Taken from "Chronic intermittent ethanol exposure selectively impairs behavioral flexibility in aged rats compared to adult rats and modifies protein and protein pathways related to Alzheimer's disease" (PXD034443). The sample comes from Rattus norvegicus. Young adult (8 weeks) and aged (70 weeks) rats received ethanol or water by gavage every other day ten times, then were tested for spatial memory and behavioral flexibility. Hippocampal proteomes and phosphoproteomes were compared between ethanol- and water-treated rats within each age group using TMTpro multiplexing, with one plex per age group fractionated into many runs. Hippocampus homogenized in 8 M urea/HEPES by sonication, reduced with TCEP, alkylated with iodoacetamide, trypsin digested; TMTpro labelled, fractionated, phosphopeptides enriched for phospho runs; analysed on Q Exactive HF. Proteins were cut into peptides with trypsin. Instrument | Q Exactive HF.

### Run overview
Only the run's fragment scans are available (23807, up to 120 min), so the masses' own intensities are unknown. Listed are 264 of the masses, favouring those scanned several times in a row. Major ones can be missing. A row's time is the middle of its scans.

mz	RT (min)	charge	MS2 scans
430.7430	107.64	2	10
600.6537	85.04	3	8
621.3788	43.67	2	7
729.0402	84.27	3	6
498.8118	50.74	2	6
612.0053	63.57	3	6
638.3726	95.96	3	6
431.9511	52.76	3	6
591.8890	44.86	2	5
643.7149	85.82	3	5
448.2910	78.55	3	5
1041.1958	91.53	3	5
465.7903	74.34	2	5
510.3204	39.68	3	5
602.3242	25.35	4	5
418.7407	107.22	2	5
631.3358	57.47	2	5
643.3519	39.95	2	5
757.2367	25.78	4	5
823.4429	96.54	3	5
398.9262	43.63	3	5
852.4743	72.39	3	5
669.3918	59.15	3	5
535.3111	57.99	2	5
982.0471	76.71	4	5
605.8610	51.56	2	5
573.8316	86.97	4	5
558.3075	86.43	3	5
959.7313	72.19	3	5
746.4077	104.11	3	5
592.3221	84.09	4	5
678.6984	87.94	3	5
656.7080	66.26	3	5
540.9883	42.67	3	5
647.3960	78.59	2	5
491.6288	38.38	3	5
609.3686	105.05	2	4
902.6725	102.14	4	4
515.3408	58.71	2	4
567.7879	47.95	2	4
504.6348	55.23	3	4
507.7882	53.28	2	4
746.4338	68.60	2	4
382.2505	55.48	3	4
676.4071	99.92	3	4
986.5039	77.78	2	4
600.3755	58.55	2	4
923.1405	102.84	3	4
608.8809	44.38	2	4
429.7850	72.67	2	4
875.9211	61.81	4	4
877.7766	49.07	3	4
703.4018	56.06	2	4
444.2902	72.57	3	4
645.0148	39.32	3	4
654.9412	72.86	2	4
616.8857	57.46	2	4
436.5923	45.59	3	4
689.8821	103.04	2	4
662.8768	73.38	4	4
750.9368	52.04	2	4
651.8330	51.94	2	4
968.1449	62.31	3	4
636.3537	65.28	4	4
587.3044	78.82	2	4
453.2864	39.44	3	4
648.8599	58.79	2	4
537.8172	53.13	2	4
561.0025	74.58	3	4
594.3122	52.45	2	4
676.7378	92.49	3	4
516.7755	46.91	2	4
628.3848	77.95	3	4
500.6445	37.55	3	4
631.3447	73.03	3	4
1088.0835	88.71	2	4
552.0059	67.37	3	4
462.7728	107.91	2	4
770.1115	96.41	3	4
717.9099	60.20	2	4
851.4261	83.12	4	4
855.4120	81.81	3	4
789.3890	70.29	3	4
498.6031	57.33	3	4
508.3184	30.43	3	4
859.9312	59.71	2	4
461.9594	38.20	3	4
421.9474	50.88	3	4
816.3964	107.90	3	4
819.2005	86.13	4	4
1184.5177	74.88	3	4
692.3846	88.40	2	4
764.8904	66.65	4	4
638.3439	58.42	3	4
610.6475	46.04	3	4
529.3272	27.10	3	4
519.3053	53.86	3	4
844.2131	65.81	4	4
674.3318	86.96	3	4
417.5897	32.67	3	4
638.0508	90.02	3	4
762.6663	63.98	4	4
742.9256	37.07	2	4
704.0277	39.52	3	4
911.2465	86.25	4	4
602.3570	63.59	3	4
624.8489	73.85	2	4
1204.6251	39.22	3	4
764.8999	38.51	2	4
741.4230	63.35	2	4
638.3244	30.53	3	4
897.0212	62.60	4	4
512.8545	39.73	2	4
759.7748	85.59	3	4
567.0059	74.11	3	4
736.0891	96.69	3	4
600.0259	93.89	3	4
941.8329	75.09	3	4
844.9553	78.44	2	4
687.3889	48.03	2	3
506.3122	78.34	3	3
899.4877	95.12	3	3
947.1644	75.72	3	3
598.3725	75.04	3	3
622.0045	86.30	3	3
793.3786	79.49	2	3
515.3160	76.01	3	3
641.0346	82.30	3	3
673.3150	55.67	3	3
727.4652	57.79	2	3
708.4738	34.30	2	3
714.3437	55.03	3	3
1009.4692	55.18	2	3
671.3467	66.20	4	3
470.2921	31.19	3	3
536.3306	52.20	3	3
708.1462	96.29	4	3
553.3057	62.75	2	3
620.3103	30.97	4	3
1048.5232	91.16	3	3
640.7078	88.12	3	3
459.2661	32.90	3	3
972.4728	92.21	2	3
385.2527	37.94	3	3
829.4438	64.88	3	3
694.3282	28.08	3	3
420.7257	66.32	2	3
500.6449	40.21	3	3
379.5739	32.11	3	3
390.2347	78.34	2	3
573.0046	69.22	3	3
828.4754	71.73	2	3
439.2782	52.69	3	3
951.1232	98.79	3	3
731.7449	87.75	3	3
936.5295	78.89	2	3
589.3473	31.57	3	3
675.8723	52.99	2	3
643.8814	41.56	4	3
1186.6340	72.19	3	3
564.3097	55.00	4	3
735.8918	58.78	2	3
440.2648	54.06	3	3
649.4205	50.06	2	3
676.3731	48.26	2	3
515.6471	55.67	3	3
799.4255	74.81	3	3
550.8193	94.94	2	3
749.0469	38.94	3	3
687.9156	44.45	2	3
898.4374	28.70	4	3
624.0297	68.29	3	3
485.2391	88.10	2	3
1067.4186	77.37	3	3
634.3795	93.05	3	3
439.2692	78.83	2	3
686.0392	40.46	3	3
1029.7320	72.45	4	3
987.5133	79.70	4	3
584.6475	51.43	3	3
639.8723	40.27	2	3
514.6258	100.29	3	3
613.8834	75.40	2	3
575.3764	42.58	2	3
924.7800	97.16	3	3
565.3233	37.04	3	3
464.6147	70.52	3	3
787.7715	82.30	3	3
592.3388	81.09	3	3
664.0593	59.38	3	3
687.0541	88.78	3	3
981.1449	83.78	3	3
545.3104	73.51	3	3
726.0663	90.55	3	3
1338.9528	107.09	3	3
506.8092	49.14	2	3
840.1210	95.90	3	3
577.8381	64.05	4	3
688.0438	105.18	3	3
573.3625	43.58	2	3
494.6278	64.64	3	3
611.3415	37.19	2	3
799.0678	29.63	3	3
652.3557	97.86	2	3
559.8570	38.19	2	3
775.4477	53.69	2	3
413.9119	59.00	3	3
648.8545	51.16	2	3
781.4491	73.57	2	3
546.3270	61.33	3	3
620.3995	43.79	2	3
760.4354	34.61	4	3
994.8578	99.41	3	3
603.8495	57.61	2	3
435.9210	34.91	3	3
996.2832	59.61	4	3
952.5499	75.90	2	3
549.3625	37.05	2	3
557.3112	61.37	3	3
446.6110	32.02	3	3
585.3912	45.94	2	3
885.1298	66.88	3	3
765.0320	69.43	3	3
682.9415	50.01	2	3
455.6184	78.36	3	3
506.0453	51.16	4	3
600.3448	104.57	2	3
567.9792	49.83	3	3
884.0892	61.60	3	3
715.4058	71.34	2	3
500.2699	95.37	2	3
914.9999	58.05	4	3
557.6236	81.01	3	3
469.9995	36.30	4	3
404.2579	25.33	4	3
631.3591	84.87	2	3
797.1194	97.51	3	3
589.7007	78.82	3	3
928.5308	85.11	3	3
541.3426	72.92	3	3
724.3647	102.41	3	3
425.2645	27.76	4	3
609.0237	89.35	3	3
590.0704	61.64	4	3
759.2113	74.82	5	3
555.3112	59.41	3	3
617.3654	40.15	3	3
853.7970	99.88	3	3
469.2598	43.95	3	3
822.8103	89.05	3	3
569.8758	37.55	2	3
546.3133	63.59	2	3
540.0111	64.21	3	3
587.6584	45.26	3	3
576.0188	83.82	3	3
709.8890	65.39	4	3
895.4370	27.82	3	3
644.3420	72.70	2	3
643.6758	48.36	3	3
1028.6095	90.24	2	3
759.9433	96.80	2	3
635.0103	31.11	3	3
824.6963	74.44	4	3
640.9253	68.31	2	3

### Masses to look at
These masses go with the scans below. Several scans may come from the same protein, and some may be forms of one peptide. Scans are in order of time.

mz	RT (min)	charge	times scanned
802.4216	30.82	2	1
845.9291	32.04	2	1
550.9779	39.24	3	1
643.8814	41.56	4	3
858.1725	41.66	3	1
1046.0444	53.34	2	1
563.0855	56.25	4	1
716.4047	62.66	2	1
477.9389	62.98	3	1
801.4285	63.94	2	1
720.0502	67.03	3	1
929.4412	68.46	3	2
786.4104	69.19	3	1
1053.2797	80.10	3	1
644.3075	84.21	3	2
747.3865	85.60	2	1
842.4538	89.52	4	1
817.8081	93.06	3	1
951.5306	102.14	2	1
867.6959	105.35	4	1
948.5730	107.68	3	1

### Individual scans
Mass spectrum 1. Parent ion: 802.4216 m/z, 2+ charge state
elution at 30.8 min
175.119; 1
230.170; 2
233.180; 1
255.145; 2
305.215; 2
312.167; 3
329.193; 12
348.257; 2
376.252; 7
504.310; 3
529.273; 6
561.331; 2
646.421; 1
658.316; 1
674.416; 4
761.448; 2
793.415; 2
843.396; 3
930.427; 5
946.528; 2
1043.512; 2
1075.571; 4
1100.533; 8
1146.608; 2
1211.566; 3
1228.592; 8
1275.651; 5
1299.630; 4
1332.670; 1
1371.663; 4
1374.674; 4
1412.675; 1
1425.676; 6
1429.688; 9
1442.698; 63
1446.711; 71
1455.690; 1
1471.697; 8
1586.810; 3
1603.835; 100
Best candidate: [+304.2071]-AQGLSGQEAEGPR
Confidence: 99%
Peak assignments:
m/z 1603.835: p
m/z 329.193: y_3
m/z 1228.592: y_12
m/z 1100.533: y_11
m/z 376.252: b_1
m/z 529.273: y_5
m/z 930.427: y_9
m/z 1275.651: b_10
m/z 674.416: b_4
m/z 1075.571: b_8
m/z 504.310: b_2
m/z 312.167: y_3-NH3
m/z 843.396: y_8
m/z 1211.566: y_12-NH3
m/z 761.448: b_5
m/z 561.331: b_3
m/z 255.145: y_2-NH3
m/z 305.215: cleaved tag
m/z 946.528: b_7
m/z 348.257: a_1
m/z 1146.608: b_9
m/z 793.415: p-H2O 2+
m/z 1043.512: y_10
m/z 646.421: a_4
m/z 175.119: y_1
m/z 1332.670: b_11
m/z 658.316: y_6

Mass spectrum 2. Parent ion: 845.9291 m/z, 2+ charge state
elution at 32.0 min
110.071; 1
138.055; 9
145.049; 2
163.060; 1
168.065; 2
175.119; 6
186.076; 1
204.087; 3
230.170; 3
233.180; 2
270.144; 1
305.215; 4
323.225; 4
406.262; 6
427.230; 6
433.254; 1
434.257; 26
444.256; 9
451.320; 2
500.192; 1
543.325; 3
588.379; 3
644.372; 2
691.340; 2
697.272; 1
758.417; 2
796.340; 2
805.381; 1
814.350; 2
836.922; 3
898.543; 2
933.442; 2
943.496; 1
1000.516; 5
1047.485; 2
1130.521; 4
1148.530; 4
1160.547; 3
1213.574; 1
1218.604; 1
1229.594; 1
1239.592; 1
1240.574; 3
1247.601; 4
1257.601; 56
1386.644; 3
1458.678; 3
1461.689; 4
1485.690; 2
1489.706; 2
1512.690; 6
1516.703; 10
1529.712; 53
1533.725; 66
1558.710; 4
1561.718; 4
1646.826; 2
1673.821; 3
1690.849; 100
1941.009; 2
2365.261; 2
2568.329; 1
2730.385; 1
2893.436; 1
Best candidate: [+304.2071]-EPC[+57.0215]GGQNTVP[+15.9949]GVR
Confidence: 70%
Peak assignments:
m/z 1690.849: p
m/z 1257.601: y_12
m/z 434.257: b_1
m/z 444.256: y_4
m/z 406.262: a_1
m/z 427.230: y_4-NH3
m/z 175.119: y_1
m/z 1000.516: y_10
m/z 1247.601: b_9
m/z 1148.530: b_8
m/z 305.215: cleaved tag
m/z 1130.521: b_8-H2O
m/z 543.325: y_5
m/z 836.922: p-H2O 2+
m/z 1240.574: y_12-NH3
m/z 1160.547: y_11
m/z 933.442: b_6
m/z 691.340: b_3
m/z 758.417: y_7
m/z 1047.485: b_7
m/z 644.372: y_6
m/z 943.496: y_9
m/z 1229.594: b_9-H2O
m/z 500.192: int(PC[+57.0215]GGQ)
m/z 805.381: b_5
m/z 1239.592: y_12-H2O
m/z 270.144: int(VP[+15.9949]G)

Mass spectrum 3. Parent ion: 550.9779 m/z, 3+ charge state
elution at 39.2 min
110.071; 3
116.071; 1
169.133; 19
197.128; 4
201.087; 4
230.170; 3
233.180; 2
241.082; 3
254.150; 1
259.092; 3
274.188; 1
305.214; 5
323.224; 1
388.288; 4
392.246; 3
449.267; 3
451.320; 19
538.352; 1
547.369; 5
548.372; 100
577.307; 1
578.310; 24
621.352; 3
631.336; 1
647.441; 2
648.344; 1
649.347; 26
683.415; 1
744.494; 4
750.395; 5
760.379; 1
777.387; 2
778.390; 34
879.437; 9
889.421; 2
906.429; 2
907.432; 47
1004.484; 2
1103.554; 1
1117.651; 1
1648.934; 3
Best candidate: [+304.2071]-SGEAEEPVPK[+304.2071]
Confidence: 99%
Peak assignments:
m/z 548.372: y_2
m/z 907.432: b_6
m/z 778.390: b_5
m/z 649.347: b_4
m/z 578.310: b_3
m/z 451.320: y_1
m/z 169.133: int(PV-CO)
m/z 879.437: a_6
m/z 750.395: a_5
m/z 305.214: cleaved tag
m/z 197.128: int(PV)
m/z 201.087: int(EA)
m/z 744.494: y_4
m/z 392.246: b_1
m/z 241.082: int(EE-H2O)
m/z 259.092: int(EE)
m/z 449.267: b_2
m/z 621.352: a_4
m/z 889.421: b_6-H2O
m/z 1004.484: b_7
m/z 647.441: y_3
m/z 631.336: b_4-H2O
m/z 760.379: b_5-H2O
m/z 1103.554: b_8

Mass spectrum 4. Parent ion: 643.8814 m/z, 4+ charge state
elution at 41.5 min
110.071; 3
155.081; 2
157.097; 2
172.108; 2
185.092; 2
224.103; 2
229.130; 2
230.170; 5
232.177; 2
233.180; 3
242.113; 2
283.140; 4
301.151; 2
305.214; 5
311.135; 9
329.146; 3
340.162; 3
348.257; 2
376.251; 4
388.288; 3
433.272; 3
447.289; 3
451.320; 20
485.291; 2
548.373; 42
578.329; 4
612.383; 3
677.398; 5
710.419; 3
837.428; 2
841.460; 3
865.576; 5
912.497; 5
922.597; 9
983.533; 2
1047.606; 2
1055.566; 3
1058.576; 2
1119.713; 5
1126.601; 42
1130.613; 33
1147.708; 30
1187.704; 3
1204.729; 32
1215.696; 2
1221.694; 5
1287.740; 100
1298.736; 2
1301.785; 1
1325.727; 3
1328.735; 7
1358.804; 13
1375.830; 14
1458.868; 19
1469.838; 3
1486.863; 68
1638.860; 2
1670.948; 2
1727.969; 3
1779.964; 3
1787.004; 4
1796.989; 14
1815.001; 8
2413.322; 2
Best candidate: [+304.2071]-QK[+304.2071]GPQGPGQPSGSLPPK[+304.2071]
Confidence: 99%
Peak assignments:
m/z 1486.863: b_9
m/z 548.373: y_2
m/z 1204.729: b_6
m/z 1147.708: b_5
m/z 451.320: y_1
m/z 1458.868: a_9
m/z 1796.989: b_13-H2O
m/z 1358.804: b_8
m/z 922.597: b_3
m/z 1815.001: b_13
m/z 865.576: b_2
m/z 305.214: cleaved tag
m/z 1119.713: a_5
m/z 1787.004: a_13
m/z 283.140: int(GPQ)
m/z 1469.838: b_9-NH3
m/z 329.146: int(PSGS)
m/z 1727.969: b_12
m/z 340.162: int(GPQG)
m/z 1187.704: b_6-NH3
m/z 433.272: b_1
m/z 1670.948: b_11
m/z 224.103: int(PSG-H2O)
m/z 185.092: int(PS)
m/z 155.081: int(GP)
m/z 157.097: int(PS-CO)
m/z 242.113: int(PSG)
m/z 1301.785: b_7

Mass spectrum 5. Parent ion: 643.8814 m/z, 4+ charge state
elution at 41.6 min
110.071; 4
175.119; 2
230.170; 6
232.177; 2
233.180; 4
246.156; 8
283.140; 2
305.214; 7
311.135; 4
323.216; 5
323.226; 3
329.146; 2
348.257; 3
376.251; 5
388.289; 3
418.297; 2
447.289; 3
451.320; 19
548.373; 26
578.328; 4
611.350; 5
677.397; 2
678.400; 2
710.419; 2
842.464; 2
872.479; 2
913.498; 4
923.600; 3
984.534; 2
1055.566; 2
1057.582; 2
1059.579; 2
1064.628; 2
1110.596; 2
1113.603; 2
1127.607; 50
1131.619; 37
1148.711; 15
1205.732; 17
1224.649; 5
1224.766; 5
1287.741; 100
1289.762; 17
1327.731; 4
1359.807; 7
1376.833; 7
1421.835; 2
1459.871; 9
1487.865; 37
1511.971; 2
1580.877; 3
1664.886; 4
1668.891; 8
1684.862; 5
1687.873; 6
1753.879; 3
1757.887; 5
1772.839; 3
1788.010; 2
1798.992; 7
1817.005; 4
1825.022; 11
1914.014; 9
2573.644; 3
Best candidate: [+304.2071]-QK[+304.2071]GPQGPGQPSGSLPPK[+304.2071]
Confidence: 60%
Peak assignments:
m/z 548.373: y_2
m/z 451.320: y_1
m/z 305.214: cleaved tag
m/z 323.216: y_3 2+

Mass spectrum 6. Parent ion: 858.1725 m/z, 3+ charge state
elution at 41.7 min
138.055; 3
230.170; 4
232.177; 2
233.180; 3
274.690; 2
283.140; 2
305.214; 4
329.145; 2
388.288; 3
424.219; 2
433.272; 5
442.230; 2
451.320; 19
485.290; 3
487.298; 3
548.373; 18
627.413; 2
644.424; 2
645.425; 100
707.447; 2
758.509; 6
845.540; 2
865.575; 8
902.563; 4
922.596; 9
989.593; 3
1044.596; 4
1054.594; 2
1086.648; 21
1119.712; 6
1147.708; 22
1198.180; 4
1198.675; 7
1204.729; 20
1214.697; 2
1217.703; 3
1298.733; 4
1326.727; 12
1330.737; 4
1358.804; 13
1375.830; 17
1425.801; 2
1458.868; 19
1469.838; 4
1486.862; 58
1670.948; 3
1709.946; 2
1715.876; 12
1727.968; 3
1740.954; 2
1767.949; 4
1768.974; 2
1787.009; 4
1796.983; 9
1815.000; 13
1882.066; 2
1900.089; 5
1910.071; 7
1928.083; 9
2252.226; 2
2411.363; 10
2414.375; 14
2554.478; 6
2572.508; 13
Same neutral mass as scan 4, in a different charge state and at about the same time. Shared peaks include scan 4's b_6, b_8, b_9, b_11, b_12, b_13, y_1 and y_2.
Best candidate: [+304.2071]-QK[+304.2071]GPQGPGQPSGSLPPK[+304.2071]
Confidence: 99%
Peak assignments:
m/z 645.425: y_3
m/z 1486.862: b_9
m/z 1147.708: b_5
m/z 1086.648: y_8
m/z 1204.729: b_6
m/z 1458.868: a_9
m/z 451.320: y_1
m/z 548.373: y_2
m/z 1815.000: b_13
m/z 1358.804: b_8
m/z 2572.508: p
m/z 922.596: b_3
m/z 1928.083: b_14
m/z 1796.983: b_13-H2O
m/z 865.575: b_2
m/z 1910.071: b_14-H2O
m/z 758.509: y_4
m/z 1119.712: a_5
m/z 1900.089: a_14
m/z 433.272: b_1
m/z 1469.838: b_9-NH3
m/z 902.563: y_6
m/z 305.214: cleaved tag
m/z 1787.009: a_13
m/z 989.593: y_7
m/z 1670.948: b_11
m/z 1727.968: b_12
m/z 1425.801: y_12
m/z 329.145: int(PSGS)
m/z 274.690: y_2 2+
m/z 1709.946: b_12-H2O
m/z 1214.697: y_9
m/z 627.413: y_3-H2O
m/z 442.230: int(PSGSL)
m/z 283.140: int(GPQ)
m/z 845.540: y_5

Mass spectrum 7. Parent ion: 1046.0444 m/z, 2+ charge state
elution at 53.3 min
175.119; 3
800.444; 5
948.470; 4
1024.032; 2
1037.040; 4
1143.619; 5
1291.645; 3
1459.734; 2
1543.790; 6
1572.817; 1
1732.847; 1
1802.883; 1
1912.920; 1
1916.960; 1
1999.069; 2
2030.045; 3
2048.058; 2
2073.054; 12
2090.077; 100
Best candidate: [+304.2071]-AGDREDITEPAIC[+57.0215]ALR
Confidence: 90%
Peak assignments:
m/z 1543.790: y_13
m/z 800.444: y_7
m/z 1143.619: y_10
m/z 948.470: b_6
m/z 1037.040: p-H2O 2+
m/z 1291.645: b_9
m/z 175.119: y_1
m/z 1459.734: b_11
m/z 1572.817: b_12
m/z 1732.847: b_13
m/z 1916.960: b_15

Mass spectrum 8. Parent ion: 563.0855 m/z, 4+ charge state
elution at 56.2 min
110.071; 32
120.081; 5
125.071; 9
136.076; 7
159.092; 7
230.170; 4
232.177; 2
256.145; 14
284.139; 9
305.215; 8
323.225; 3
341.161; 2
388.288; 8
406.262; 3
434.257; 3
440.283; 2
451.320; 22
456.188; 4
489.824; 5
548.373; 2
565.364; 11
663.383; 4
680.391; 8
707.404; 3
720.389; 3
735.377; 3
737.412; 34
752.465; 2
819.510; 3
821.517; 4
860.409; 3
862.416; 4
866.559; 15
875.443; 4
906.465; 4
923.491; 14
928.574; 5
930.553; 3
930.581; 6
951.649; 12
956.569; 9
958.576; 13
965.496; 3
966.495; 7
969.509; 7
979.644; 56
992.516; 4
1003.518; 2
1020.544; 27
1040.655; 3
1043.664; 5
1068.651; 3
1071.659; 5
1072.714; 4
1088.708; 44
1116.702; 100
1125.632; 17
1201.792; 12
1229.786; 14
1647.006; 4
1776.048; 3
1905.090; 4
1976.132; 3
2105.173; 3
Best candidate: [+304.2071]-EK[+304.2071]LHIPWGDNK[+304.2071]
Confidence: 99%
Peak assignments:
m/z 1116.702: b_4
m/z 979.644: b_3
m/z 1088.708: a_4
m/z 737.412: y_4
m/z 110.071: imm(H)
m/z 1020.544: y_6
m/z 451.320: y_1
m/z 866.559: b_2
m/z 923.491: y_5
m/z 1229.786: b_5
m/z 256.145: int(PW-CO)
m/z 1201.792: a_5
m/z 951.649: a_3
m/z 565.364: y_2
m/z 284.139: int(PW)
m/z 680.391: y_3
m/z 305.215: cleaved tag
m/z 159.092: imm(W)
m/z 906.465: y_5-NH3
m/z 456.188: int(PWGD)
m/z 720.389: y_4-NH3
m/z 406.262: a_1
m/z 434.257: b_1
m/z 341.161: int(PWG)
m/z 1003.518: y_6-NH3

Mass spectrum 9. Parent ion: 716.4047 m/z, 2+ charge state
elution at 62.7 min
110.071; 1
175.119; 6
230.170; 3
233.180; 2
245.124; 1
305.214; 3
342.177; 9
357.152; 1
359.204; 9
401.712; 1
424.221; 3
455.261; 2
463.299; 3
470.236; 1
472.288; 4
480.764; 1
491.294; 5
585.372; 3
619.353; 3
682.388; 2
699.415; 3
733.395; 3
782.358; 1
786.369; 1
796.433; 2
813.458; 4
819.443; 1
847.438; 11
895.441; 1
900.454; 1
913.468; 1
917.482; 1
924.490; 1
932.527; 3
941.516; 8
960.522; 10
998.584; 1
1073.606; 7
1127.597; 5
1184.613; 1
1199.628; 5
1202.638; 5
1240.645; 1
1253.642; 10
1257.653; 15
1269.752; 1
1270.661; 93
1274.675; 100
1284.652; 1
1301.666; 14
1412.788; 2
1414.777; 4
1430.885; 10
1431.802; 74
Best candidate: [+304.2071]-WQNNLLPSR
Confidence: 99%
Peak assignments:
m/z 1431.802: p
m/z 847.438: b_4
m/z 960.522: b_5
m/z 359.204: y_3
m/z 342.177: y_3-NH3
m/z 941.516: y_8
m/z 1073.606: b_6
m/z 175.119: y_1
m/z 491.294: b_1
m/z 813.458: y_7
m/z 472.288: y_4
m/z 619.353: b_2
m/z 463.299: a_1
m/z 305.214: cleaved tag
m/z 733.395: b_3
m/z 932.527: a_5
m/z 585.372: y_5
m/z 699.415: y_6
m/z 682.388: y_6-NH3
m/z 796.433: y_7-NH3
m/z 455.261: y_4-NH3
m/z 470.236: int(QNNL)
m/z 245.124: y_2-NH3
m/z 924.490: y_8-NH3
m/z 819.443: a_4
m/z 357.152: int(QNN)

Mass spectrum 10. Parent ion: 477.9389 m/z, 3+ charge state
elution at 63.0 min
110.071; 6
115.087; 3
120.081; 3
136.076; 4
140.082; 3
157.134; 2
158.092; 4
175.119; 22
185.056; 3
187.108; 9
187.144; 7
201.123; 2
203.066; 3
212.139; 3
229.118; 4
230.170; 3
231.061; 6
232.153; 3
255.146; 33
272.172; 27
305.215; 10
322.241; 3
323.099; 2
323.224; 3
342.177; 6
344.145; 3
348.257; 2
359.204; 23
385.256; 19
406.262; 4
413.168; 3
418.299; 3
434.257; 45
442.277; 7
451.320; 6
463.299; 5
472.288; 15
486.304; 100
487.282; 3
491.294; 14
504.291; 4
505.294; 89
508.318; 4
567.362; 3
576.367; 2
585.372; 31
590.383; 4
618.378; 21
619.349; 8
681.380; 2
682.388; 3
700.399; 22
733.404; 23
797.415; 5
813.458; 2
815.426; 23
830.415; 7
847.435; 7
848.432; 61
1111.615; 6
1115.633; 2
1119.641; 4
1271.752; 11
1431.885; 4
Same neutral mass as scan 9, in a different charge state and at about the same time. Shared peaks include that scan's b_1, b_2, b_4, y_1, y_3, y_4, y_5 and y_7.
Best candidate: [+304.2071]-WQNNLLPSR
Confidence: 90%
Other candidates: [+304.2071]-WQNNLLSPR (10%)
The peaks leave doubt about the order of one residue pair.
Peak assignments (first sequence):
m/z 585.372: y_5
m/z 359.204: y_3
m/z 175.119: y_1
m/z 472.288: y_4
m/z 491.294: b_1
m/z 305.215: cleaved tag
m/z 619.349: b_2
m/z 830.415: b_4-NH3
m/z 847.435: b_4
m/z 342.177: y_3-NH3
m/z 463.299: a_1
m/z 158.092: y_1-NH3
m/z 682.388: y_6-NH3
m/z 567.362: y_5-H2O
m/z 813.458: y_7

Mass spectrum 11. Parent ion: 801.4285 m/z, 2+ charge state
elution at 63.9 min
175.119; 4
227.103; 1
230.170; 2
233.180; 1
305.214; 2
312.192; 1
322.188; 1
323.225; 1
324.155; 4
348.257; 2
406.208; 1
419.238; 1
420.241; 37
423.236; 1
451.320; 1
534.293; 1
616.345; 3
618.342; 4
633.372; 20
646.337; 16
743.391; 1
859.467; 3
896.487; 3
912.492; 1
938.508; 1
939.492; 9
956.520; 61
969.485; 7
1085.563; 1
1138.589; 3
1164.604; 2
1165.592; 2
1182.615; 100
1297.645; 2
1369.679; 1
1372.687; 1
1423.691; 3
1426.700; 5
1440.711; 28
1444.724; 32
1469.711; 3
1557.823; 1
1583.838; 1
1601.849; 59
Best candidate: [+304.2071]-DPEPPEPLTFR
Confidence: 99%
Peak assignments:
m/z 1182.615: y_10
m/z 956.520: y_8
m/z 1601.849: p
m/z 420.241: b_1
m/z 633.372: y_5
m/z 646.337: b_3
m/z 939.492: y_8-NH3
m/z 969.485: b_6
m/z 175.119: y_1
m/z 324.155: int(PEP)
m/z 618.342: a_3
m/z 859.467: y_7
m/z 616.345: y_5-NH3
m/z 305.214: cleaved tag
m/z 1165.592: y_10-NH3
m/z 1164.604: y_10-H2O
m/z 743.391: b_4
m/z 534.293: int(PPEPL)
m/z 227.103: int(PE)
m/z 312.192: int(PLT)
m/z 406.208: y_3-NH3
m/z 938.508: y_8-H2O
m/z 322.188: y_2
m/z 423.236: y_3
m/z 1085.563: y_9

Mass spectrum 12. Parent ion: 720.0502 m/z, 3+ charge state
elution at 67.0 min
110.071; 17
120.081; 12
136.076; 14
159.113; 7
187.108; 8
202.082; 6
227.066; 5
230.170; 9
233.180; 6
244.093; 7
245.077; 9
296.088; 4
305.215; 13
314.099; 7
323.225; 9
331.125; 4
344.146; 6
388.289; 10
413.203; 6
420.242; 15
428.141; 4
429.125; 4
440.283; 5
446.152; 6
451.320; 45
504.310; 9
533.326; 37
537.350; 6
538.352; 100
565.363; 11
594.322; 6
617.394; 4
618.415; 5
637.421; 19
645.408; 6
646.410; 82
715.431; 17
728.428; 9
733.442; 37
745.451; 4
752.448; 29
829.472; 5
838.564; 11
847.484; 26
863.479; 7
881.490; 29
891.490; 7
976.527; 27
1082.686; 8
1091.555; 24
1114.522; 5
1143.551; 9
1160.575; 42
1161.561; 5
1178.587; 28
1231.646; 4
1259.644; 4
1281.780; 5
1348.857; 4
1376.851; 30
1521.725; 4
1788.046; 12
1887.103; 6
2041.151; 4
Best candidate: [+304.2071]-DLLSNEDSVEDVSK[+304.2071]
Confidence: 99%
Peak assignments:
m/z 538.352: y_2
m/z 646.410: b_3
m/z 451.320: y_1
m/z 1160.575: b_8-H2O
m/z 533.326: b_2
m/z 733.442: b_4
m/z 881.490: y_5
m/z 752.448: y_4
m/z 1178.587: b_8
m/z 976.527: b_6
m/z 847.484: b_5
m/z 1091.555: b_7
m/z 637.421: y_3
m/z 715.431: b_4-H2O
m/z 420.242: b_1
m/z 305.215: cleaved tag
m/z 245.077: int(ED)
m/z 187.108: int(SV)
m/z 863.479: y_5-H2O
m/z 159.113: int(SV-CO)
m/z 244.093: int(NE)
m/z 202.082: int(SN)
m/z 344.146: int(VED)
m/z 446.152: int(SNED)
m/z 618.415: a_3
m/z 227.066: int(ED-H2O)
m/z 829.472: b_5-H2O
m/z 1161.561: b_8-NH3
m/z 1521.725: b_11
m/z 331.125: int(SNE)
m/z 1259.644: b_9-H2O

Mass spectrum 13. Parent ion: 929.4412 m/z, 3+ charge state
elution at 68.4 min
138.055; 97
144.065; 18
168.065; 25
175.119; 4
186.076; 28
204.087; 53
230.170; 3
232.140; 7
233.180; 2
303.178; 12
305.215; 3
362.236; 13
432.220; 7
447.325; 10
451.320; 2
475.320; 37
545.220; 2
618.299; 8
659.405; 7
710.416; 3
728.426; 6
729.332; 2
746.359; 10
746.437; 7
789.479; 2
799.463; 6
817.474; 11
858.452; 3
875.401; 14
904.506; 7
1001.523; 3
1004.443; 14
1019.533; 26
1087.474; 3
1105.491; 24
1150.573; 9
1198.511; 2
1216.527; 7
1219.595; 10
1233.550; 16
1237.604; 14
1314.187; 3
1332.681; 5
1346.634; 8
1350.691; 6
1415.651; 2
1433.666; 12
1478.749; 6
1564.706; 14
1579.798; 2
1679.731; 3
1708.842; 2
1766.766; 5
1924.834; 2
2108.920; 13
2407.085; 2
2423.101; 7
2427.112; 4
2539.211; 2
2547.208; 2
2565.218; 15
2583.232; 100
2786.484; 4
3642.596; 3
Best candidate: [+304.2071]-GLPSSASDMSLQTEEQWEAGR plus O-linked sugar of composition HexNAc1 (+203.079 Da), site not determined
Confidence: 90%
Peak assignments:
m/z 2583.232: Y0
m/z 138.055: oxonium HexNAc fragment
m/z 204.087: oxonium HexNAc
m/z 475.320: b_2
m/z 186.076: oxonium HexNAc-H2O
m/z 1019.533: b_8
m/z 168.065: oxonium HexNAc-2H2O
m/z 1105.491: y_9
m/z 144.065: oxonium HexNAc fragment
m/z 1233.550: y_10
m/z 1237.604: b_10
m/z 1564.706: y_13
m/z 1004.443: y_8
m/z 875.401: y_7
m/z 2108.920: y_19
m/z 362.236: b_1
m/z 1433.666: y_12
m/z 303.178: y_3
m/z 817.474: b_6
m/z 1219.595: b_10-H2O
m/z 447.325: a_2
m/z 746.359: y_6
m/z 1150.573: b_9
m/z 1346.634: y_11
m/z 618.299: y_5
m/z 432.220: y_4
m/z 232.140: y_2
m/z 904.506: b_7
m/z 659.405: b_4
m/z 746.437: b_5
m/z 1216.527: y_10-NH3
m/z 1350.691: b_11
m/z 799.463: b_6-H2O
m/z 1478.749: b_12
m/z 728.426: b_5-H2O
m/z 1766.766: y_15
m/z 1332.681: b_11-H2O
m/z 175.119: y_1
m/z 1679.731: y_14
m/z 305.215: cleaved tag
m/z 1001.523: b_8-H2O
m/z 1087.474: y_9-H2O
m/z 1415.651: y_12-H2O
m/z 545.220: int(PSSASD)
m/z 729.332: y_6-NH3
m/z 1579.798: b_13
m/z 1924.834: y_17
m/z 789.479: a_6
m/z 1708.842: b_14

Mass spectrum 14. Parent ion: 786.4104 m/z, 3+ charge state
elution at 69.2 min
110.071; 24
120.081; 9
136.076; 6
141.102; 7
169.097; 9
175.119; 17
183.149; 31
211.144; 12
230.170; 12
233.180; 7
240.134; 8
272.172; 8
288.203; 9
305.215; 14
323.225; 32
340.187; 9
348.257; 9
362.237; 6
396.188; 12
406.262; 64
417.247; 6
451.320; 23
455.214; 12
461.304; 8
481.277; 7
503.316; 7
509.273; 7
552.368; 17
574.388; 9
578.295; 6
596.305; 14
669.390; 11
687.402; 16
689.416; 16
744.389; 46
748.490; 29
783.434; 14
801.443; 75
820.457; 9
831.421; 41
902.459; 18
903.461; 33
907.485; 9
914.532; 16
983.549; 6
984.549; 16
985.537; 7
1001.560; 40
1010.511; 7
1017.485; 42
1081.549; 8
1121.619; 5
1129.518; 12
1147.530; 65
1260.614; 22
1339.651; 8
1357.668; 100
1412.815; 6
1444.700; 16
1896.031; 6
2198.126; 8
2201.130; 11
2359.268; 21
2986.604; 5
Best candidate: [+304.2071]-TPPSNLSPIEDASPTEELR
Confidence: 99%
Peak assignments:
m/z 801.443: b_5
m/z 406.262: b_1
m/z 744.389: y_6
m/z 1017.485: y_9
m/z 831.421: y_7
m/z 1001.560: b_7
m/z 902.459: y_8
m/z 175.119: y_1
m/z 914.532: b_6
m/z 687.402: b_4
m/z 783.434: b_5-H2O
m/z 305.215: cleaved tag
m/z 596.305: int(PPSNLS)
m/z 396.188: int(PPSN)
m/z 455.214: int(PIED)
m/z 669.390: b_4-H2O
m/z 288.203: y_2
m/z 340.187: int(PIE)
m/z 1339.651: y_12-NH3
m/z 503.316: b_2
m/z 509.273: int(PPSNL)
m/z 417.247: y_3
m/z 983.549: b_7-H2O

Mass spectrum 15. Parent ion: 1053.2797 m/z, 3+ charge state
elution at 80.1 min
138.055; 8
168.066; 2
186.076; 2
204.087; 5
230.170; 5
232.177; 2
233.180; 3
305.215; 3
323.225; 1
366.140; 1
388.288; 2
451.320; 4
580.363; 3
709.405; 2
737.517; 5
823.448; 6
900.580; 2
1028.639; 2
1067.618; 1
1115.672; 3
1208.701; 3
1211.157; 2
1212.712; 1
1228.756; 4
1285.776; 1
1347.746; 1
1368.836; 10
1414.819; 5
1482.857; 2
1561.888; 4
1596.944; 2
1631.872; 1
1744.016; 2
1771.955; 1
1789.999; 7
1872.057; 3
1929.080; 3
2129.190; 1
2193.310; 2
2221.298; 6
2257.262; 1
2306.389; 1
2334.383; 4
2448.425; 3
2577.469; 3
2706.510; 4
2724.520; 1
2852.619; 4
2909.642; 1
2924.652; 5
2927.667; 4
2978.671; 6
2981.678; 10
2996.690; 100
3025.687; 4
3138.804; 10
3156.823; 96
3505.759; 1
Best candidate: [+304.2071]-K[+304.2071]YGASIGEFIDK[+304.2071]LNEEK[+304.2071]
Confidence: 99%
Peak assignments:
m/z 1368.836: y_6
m/z 1789.999: b_11
m/z 823.448: y_4
m/z 737.517: b_1
m/z 1414.819: b_8
m/z 451.320: y_1
m/z 1561.888: b_9
m/z 1228.756: b_6
m/z 305.215: cleaved tag
m/z 1115.672: b_5
m/z 580.363: y_2
m/z 1744.016: y_9
m/z 1028.639: b_4
m/z 900.580: b_2
m/z 709.405: y_3
m/z 1211.157: y_16 2+
m/z 1596.944: y_8
m/z 1285.776: b_7

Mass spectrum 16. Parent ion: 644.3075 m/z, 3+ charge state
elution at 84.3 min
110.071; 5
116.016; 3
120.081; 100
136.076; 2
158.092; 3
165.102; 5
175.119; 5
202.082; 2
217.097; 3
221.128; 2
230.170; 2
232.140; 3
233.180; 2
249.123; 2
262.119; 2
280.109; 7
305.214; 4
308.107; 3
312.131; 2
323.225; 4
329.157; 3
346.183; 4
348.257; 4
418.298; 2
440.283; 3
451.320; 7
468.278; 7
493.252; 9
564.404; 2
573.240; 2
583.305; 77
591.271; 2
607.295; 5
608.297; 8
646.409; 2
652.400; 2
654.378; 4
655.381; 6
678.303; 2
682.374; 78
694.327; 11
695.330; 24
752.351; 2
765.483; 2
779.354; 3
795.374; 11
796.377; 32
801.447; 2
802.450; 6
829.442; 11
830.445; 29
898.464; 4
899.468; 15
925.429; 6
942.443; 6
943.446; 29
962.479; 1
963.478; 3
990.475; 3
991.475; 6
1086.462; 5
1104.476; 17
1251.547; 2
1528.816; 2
Best candidate: [+304.2071]-YDVFC[+57.0215]FTSNFNGR
Confidence: 99%
Peak assignments:
m/z 120.081: imm(F)
m/z 682.374: b_3
m/z 583.305: b_2
m/z 795.374: y_7
m/z 694.327: y_6
m/z 829.442: b_4
m/z 493.252: y_4
m/z 280.109: int(FC[+57.0215]-CO)
m/z 468.278: b_1
m/z 942.443: y_8
m/z 175.119: y_1
m/z 607.295: y_5
m/z 346.183: y_3
m/z 305.214: cleaved tag
m/z 654.378: a_3
m/z 232.140: y_2
m/z 440.283: a_1
m/z 308.107: int(FC[+57.0215])
m/z 329.157: y_3-NH3
m/z 158.092: y_1-NH3
m/z 801.447: a_4
m/z 136.076: imm(Y)
m/z 202.082: int(SN)
m/z 262.119: int(NF)
m/z 221.128: int(FT-CO)
m/z 249.123: int(FT)

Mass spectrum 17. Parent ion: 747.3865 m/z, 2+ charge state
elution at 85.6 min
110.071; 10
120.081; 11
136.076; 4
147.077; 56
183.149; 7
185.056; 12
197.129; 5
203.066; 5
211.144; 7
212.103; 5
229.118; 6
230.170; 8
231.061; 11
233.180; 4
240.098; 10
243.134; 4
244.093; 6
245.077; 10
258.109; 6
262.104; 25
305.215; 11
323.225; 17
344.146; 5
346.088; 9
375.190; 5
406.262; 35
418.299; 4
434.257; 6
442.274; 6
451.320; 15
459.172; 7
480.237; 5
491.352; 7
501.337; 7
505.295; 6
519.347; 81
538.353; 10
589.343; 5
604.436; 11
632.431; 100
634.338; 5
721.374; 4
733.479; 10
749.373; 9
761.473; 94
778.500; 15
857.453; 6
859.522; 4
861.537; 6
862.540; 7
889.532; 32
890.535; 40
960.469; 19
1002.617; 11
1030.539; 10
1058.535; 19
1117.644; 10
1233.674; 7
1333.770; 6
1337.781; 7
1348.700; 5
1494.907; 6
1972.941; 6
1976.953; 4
Best candidate: [+304.2071]-TLLEQLDDDQ
Confidence: 99%
Peak assignments:
m/z 632.431: b_3
m/z 761.473: b_4
m/z 519.347: b_2
m/z 147.077: y_1
m/z 406.262: b_1
m/z 889.532: b_5
m/z 262.104: y_2
m/z 231.061: int(DD)
m/z 1002.617: b_6
m/z 604.436: a_3
m/z 305.215: cleaved tag
m/z 733.479: a_4
m/z 245.077: y_2-NH3
m/z 1117.644: b_7
m/z 240.098: int(EQ-H2O)
m/z 346.088: int(DDD)
m/z 501.337: b_2-H2O
m/z 491.352: a_2
m/z 459.172: int(LDDD)
m/z 861.537: a_5
m/z 229.118: int(LD)
m/z 244.093: y_2-H2O
m/z 258.109: int(EQ)
m/z 203.066: int(DD-CO)
m/z 344.146: int(LDD)
m/z 243.134: int(LE)

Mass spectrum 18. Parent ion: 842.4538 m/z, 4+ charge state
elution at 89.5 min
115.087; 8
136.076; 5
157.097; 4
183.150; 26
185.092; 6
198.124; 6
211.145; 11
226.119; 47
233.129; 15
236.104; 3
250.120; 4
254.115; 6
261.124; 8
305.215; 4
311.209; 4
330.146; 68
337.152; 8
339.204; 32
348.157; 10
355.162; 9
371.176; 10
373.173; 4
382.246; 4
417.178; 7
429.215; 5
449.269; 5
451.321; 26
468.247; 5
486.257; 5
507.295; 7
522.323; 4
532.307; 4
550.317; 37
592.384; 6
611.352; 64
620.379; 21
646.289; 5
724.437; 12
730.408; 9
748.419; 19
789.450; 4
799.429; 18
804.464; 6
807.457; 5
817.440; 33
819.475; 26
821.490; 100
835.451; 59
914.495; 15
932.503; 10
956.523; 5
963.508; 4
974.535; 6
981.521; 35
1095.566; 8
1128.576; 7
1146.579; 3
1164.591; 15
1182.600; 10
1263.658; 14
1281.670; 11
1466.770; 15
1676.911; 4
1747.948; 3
Best candidate: [+304.2071]-GSTPTSPYSVPQIAPLPSSTLC[+57.0215]PIC[+57.0215]K[+304.2071]
Confidence: 99%
Peak assignments:
m/z 821.490: y_4
m/z 330.146: int(SPY-H2O)
m/z 611.352: y_2
m/z 835.451: b_6
m/z 226.119: int(PQ)
m/z 550.317: b_3
m/z 981.521: y_5
m/z 817.440: b_6-H2O
m/z 339.204: int(PQI)
m/z 183.150: int(PL-CO)
m/z 451.321: y_1
m/z 620.379: int(PQIAPL)
m/z 748.419: b_5
m/z 1164.591: b_9-H2O
m/z 233.129: int(PY-CO)
m/z 1466.770: y_10
m/z 914.495: b_7-H2O
m/z 1263.658: b_10-H2O
m/z 724.437: y_3
m/z 211.145: int(PL)
m/z 1281.670: b_10
m/z 371.176: int(LC[+57.0215]P)
m/z 932.503: b_7
m/z 348.157: int(SPY)
m/z 1182.600: b_9
m/z 730.408: b_5-H2O
m/z 1095.566: b_8
m/z 261.124: int(PY)
m/z 507.295: int(PQIAP)
m/z 198.124: int(PQ-CO)
m/z 185.092: int(SP)
m/z 804.464: y_4-NH3
m/z 646.289: int(PSSTLC[+57.0215])
m/z 136.076: imm(Y)
m/z 449.269: b_2
m/z 807.457: a_6
m/z 486.257: int(PSSTL)
m/z 532.307: b_3-H2O
m/z 1676.911: y_12
m/z 373.173: int(PSST)
m/z 305.215: cleaved tag
m/z 157.097: int(SP-CO)
m/z 522.323: a_3
m/z 1747.948: y_13

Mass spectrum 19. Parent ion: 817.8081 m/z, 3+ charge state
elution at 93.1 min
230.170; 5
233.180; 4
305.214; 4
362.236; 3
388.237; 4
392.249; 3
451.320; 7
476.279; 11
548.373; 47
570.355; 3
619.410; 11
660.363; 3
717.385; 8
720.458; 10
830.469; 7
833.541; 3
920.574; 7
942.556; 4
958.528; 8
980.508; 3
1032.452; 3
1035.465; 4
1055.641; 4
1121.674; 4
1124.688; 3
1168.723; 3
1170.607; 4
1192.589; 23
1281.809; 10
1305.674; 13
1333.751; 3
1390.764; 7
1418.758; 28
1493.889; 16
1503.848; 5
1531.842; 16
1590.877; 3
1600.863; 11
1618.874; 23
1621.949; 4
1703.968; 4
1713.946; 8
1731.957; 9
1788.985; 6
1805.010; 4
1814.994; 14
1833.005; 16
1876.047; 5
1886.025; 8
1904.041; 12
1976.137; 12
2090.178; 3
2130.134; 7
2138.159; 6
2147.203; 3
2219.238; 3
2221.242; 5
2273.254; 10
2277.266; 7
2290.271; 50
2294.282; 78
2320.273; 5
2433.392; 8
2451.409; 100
Best candidate: [+304.2071]-GNPSGIQPDLLISLTAPK[+304.2071] and a sodium ion in place of a proton (+21.982 Da), position not fixed by the fragments
Confidence: 90%
Peak assignments:
m/z 2451.409: p
m/z 548.373: y_2
m/z 1418.758: b_11
m/z 1618.874: b_13
m/z 1192.589: b_9
m/z 1833.005: b_15
m/z 1493.889: y_11
m/z 1531.842: b_12
m/z 1814.994: b_15-H2O
m/z 1305.674: b_10
m/z 1904.041: b_16
m/z 1976.137: y_16
m/z 476.279: b_2
m/z 1600.863: b_13-H2O
m/z 619.410: y_3
m/z 720.458: y_4
m/z 1731.957: b_14
m/z 717.385: b_5
m/z 958.528: b_7
m/z 1886.025: b_16-H2O
m/z 1713.946: b_14-H2O
m/z 830.469: b_6
m/z 1390.764: a_11
m/z 920.574: y_6
m/z 451.320: y_1
m/z 1876.047: a_16
m/z 1503.848: a_12
m/z 1703.968: a_14
m/z 305.214: cleaved tag
m/z 1805.010: a_15
m/z 1621.949: y_12
m/z 1590.877: a_13
m/z 362.236: b_1
m/z 833.541: y_5
m/z 660.363: b_4
m/z 2090.178: y_17

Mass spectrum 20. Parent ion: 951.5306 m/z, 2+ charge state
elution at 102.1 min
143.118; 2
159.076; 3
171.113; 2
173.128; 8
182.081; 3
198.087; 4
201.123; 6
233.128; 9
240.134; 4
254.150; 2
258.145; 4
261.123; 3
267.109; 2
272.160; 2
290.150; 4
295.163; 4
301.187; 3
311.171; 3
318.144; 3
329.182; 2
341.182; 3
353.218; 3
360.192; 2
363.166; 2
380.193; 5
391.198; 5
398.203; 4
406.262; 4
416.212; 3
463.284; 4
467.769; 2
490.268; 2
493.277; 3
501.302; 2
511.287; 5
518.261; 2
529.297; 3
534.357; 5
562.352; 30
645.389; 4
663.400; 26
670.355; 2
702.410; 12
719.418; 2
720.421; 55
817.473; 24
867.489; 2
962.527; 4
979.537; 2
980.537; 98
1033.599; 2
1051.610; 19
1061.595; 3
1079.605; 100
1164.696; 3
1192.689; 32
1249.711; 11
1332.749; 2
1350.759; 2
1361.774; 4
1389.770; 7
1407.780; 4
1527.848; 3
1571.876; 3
Best candidate: [+304.2071]-TGVTGPYVLGTGLSLY
Confidence: 99%
Peak assignments:
m/z 1079.605: b_8
m/z 980.537: b_7
m/z 720.421: b_5
m/z 1192.689: b_9
m/z 562.352: b_3
m/z 663.400: b_4
m/z 817.473: b_6
m/z 1051.610: a_8
m/z 702.410: b_5-H2O
m/z 1249.711: b_10
m/z 233.128: int(PY-CO)
m/z 173.128: int(VT-CO)
m/z 1389.770: b_12-H2O
m/z 201.123: int(VT)
m/z 534.357: a_3
m/z 463.284: b_2
m/z 406.262: b_1
m/z 1407.780: b_12
m/z 962.527: b_7-H2O
m/z 645.389: b_4-H2O
m/z 240.134: int(GVT-H2O)
m/z 295.163: y_2
m/z 258.145: int(GVT)
m/z 182.081: y_1
m/z 1061.595: b_8-H2O
m/z 159.076: int(TG)
m/z 1164.696: a_9
m/z 318.144: int(GPY)
m/z 261.123: int(PY)
m/z 329.182: int(LGTG)
m/z 1350.759: b_11
m/z 254.150: int(LGT-H2O)
m/z 171.113: int(LG)
m/z 1332.749: b_11-H2O
m/z 360.192: int(PYV)
m/z 143.118: int(LG-CO)
m/z 272.160: int(LGT)

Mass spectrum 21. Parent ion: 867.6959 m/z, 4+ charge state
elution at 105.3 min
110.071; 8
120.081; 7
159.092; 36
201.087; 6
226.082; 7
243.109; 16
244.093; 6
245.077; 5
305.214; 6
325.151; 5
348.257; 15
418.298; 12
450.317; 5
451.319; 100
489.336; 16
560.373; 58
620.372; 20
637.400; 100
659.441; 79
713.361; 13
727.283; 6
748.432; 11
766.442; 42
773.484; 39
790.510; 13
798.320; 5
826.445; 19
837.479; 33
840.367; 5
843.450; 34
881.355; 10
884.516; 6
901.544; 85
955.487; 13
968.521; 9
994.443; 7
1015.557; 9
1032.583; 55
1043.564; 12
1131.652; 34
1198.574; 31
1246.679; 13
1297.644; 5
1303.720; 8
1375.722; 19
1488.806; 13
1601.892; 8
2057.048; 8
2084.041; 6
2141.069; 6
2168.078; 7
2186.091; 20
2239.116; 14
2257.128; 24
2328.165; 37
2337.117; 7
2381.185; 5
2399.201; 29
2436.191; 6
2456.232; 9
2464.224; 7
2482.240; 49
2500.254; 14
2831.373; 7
Best candidate: [+304.2071]-LAAVNQMVDELIEC[+57.0215]GHTAAATMAEWK[+304.2071]
Confidence: 99%
Peak assignments:
m/z 451.319: y_1
m/z 637.400: y_2
m/z 901.544: b_6
m/z 659.441: b_4
m/z 560.373: b_3
m/z 1032.583: b_7
m/z 2482.240: b_21-H2O
m/z 766.442: y_3
m/z 773.484: b_5
m/z 2328.165: b_19
m/z 159.092: imm(W)
m/z 1131.652: b_8
m/z 837.479: y_4
m/z 2399.201: b_20
m/z 2257.128: b_18
m/z 2186.091: b_17
m/z 620.372: y_2-NH3
m/z 1375.722: b_10
m/z 489.336: b_2
m/z 243.109: int(NQ)
m/z 2239.116: b_18-H2O
m/z 2500.254: b_21
m/z 1246.679: b_9
m/z 1488.806: b_11
m/z 418.298: b_1
m/z 748.432: y_3-H2O
m/z 968.521: y_5
m/z 1015.557: b_7-NH3
m/z 1601.892: b_12
m/z 110.071: imm(H)
m/z 2168.078: b_17-H2O
m/z 2337.117: y_18
m/z 2831.373: b_24
m/z 884.516: b_6-NH3
m/z 305.214: cleaved tag
m/z 2436.191: y_19
m/z 201.087: int(AE)
m/z 2381.185: b_20-H2O
m/z 245.077: int(DE)
Likely co-fragmented peptide: [+304.2071]-GMYGIENEVFLSLPC[+57.0215]ILNAR [z=3] - b_4 713.361, b_5 826.445, y_7 843.450, b_6 955.487, y_9 1043.564, b_8 1198.574, b_9 1297.644, y_11 1303.720

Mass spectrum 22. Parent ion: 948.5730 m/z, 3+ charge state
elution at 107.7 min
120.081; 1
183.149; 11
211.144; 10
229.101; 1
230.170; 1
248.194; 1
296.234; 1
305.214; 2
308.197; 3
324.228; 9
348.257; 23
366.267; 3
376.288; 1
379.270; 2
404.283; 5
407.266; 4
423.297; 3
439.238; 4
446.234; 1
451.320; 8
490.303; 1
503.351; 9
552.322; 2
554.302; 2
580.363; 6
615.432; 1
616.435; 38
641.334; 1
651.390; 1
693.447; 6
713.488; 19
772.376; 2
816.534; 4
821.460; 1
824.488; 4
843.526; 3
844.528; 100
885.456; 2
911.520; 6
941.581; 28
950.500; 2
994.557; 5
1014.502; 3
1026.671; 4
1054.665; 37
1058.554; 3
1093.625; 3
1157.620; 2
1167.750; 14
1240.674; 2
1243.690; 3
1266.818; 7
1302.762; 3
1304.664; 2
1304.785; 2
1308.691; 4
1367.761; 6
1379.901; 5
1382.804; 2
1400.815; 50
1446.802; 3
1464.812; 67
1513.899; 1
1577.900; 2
Best candidate: [+304.2071]-VVLPMPILVLPPIVM[+15.9949]SMLEK[+304.2071]
Confidence: 99%
Peak assignments:
m/z 844.528: b_5
m/z 1464.812: y_10
m/z 1400.815: y_10-CH4SO
m/z 616.435: b_3
m/z 1054.665: b_7
m/z 941.581: b_6
m/z 713.488: b_4
m/z 1167.750: b_8
m/z 183.149: int(LP-CO)
m/z 211.144: int(LP)
m/z 324.228: int(PIL)
m/z 503.351: b_2
m/z 451.320: y_1
m/z 1266.818: b_9
m/z 580.363: y_2
m/z 911.520: y_5
m/z 693.447: y_3
m/z 1367.761: y_9
m/z 404.283: b_1
m/z 994.557: y_6-CH4SO
m/z 1379.901: b_10
m/z 1026.671: a_7
m/z 407.266: int(VLPP)
m/z 824.488: y_4
m/z 439.238: int(LPMP)
m/z 816.534: a_5
m/z 308.197: int(LPP)
m/z 1093.625: y_7-CH4SO
m/z 1446.802: y_10-H2O
m/z 1058.554: y_6
m/z 423.297: int(PILV)
m/z 1157.620: y_7
m/z 552.322: int(PMPIL)
m/z 1577.900: y_11
m/z 554.302: int(PPIVM[+15.9949])
m/z 305.214: cleaved tag
m/z 229.101: int(PM)
m/z 651.390: int(PMPILV)
m/z 376.288: a_1
m/z 1513.899: y_11-CH4SO
m/z 641.334: int(PPIVM[+15.9949]S)

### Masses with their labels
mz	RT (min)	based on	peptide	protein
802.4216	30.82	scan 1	[+304.2071]-AQGLSGQEAEGPR	Bsn
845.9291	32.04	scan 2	[+304.2071]-EPC[+57.0215]GGQNTVP[+15.9949]GVR (uncertain)	Hapln1, if the peptide is right
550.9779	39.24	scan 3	[+304.2071]-SGEAEEPVPK[+304.2071]	Bsn
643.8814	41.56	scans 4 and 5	[+304.2071]-QK[+304.2071]GPQGPGQPSGSLPPK[+304.2071]	Bsn
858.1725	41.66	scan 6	[+304.2071]-QK[+304.2071]GPQGPGQPSGSLPPK[+304.2071]	Bsn
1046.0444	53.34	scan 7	[+304.2071]-AGDREDITEPAIC[+57.0215]ALR	Ctnnb1
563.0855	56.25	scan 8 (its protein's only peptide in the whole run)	[+304.2071]-EK[+304.2071]LHIPWGDNK[+304.2071]	Gna13 (rests on one peptide)
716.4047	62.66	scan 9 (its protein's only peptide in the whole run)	[+304.2071]-WQNNLLPSR	Rps15a (rests on one peptide)
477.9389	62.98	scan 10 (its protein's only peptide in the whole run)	[+304.2071]-WQNNLLPSR	Rps15a (rests on one peptide)
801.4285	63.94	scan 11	[+304.2071]-DPEPPEPLTFR	Bsn
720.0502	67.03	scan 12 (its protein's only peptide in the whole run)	[+304.2071]-DLLSNEDSVEDVSK[+304.2071]	Slc6a15 (rests on one peptide)
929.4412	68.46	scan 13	[+304.2071]-GLPSSASDMSLQTEEQWEAGR plus O-linked sugar of composition HexNAc1 (+203.079 Da), site not determined	Bsn
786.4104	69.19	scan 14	[+304.2071]-TPPSNLSPIEDASPTEELR	Bsn (or a close relative)
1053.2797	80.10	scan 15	[+304.2071]-K[+304.2071]YGASIGEFIDK[+304.2071]LNEEK[+304.2071]	Atp5pb
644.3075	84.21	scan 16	[+304.2071]-YDVFC[+57.0215]FTSNFNGR	Hapln1
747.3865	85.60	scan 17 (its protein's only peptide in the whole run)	[+304.2071]-TLLEQLDDDQ	Prpf40a (rests on one peptide)
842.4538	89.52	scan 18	[+304.2071]-GSTPTSPYSVPQIAPLPSSTLC[+57.0215]PIC[+57.0215]K[+304.2071]	Bsn
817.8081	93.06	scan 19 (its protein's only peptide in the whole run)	[+304.2071]-GNPSGIQPDLLISLTAPK[+304.2071] with a sodium ion in place of a proton (+21.982 Da); the site is not settled	Naxe (rests on one peptide)
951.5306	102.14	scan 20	[+304.2071]-TGVTGPYVLGTGLSLY	Atp5pb
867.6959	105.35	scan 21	[+304.2071]-LAAVNQMVDELIEC[+57.0215]GHTAAATMAEWK[+304.2071]	Sptbn4
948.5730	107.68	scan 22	[+304.2071]-VVLPMPILVLPPIVM[+15.9949]SMLEK[+304.2071]	Sfxn5

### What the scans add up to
- Scans 1, 3, 4, 6, 11, 13, 14 and 18: 7 peptides of Protein bassoon (Bsn, O88778). These scans cover residues 111-123, 146-171, 552-568, 655-664, 1087-1105, 1939-1949 and 2524-2544 of its 3938 residues. 1 of the peptides could also come from a close relative. Scan 5 may belong here too.
- Scans 15 and 20: 2 peptides of ATP synthase peripheral stalk subunit b, mitochondrial (Atp5pb, P19511). These scans cover residues 71-86 and 115-131 of its 256 residues.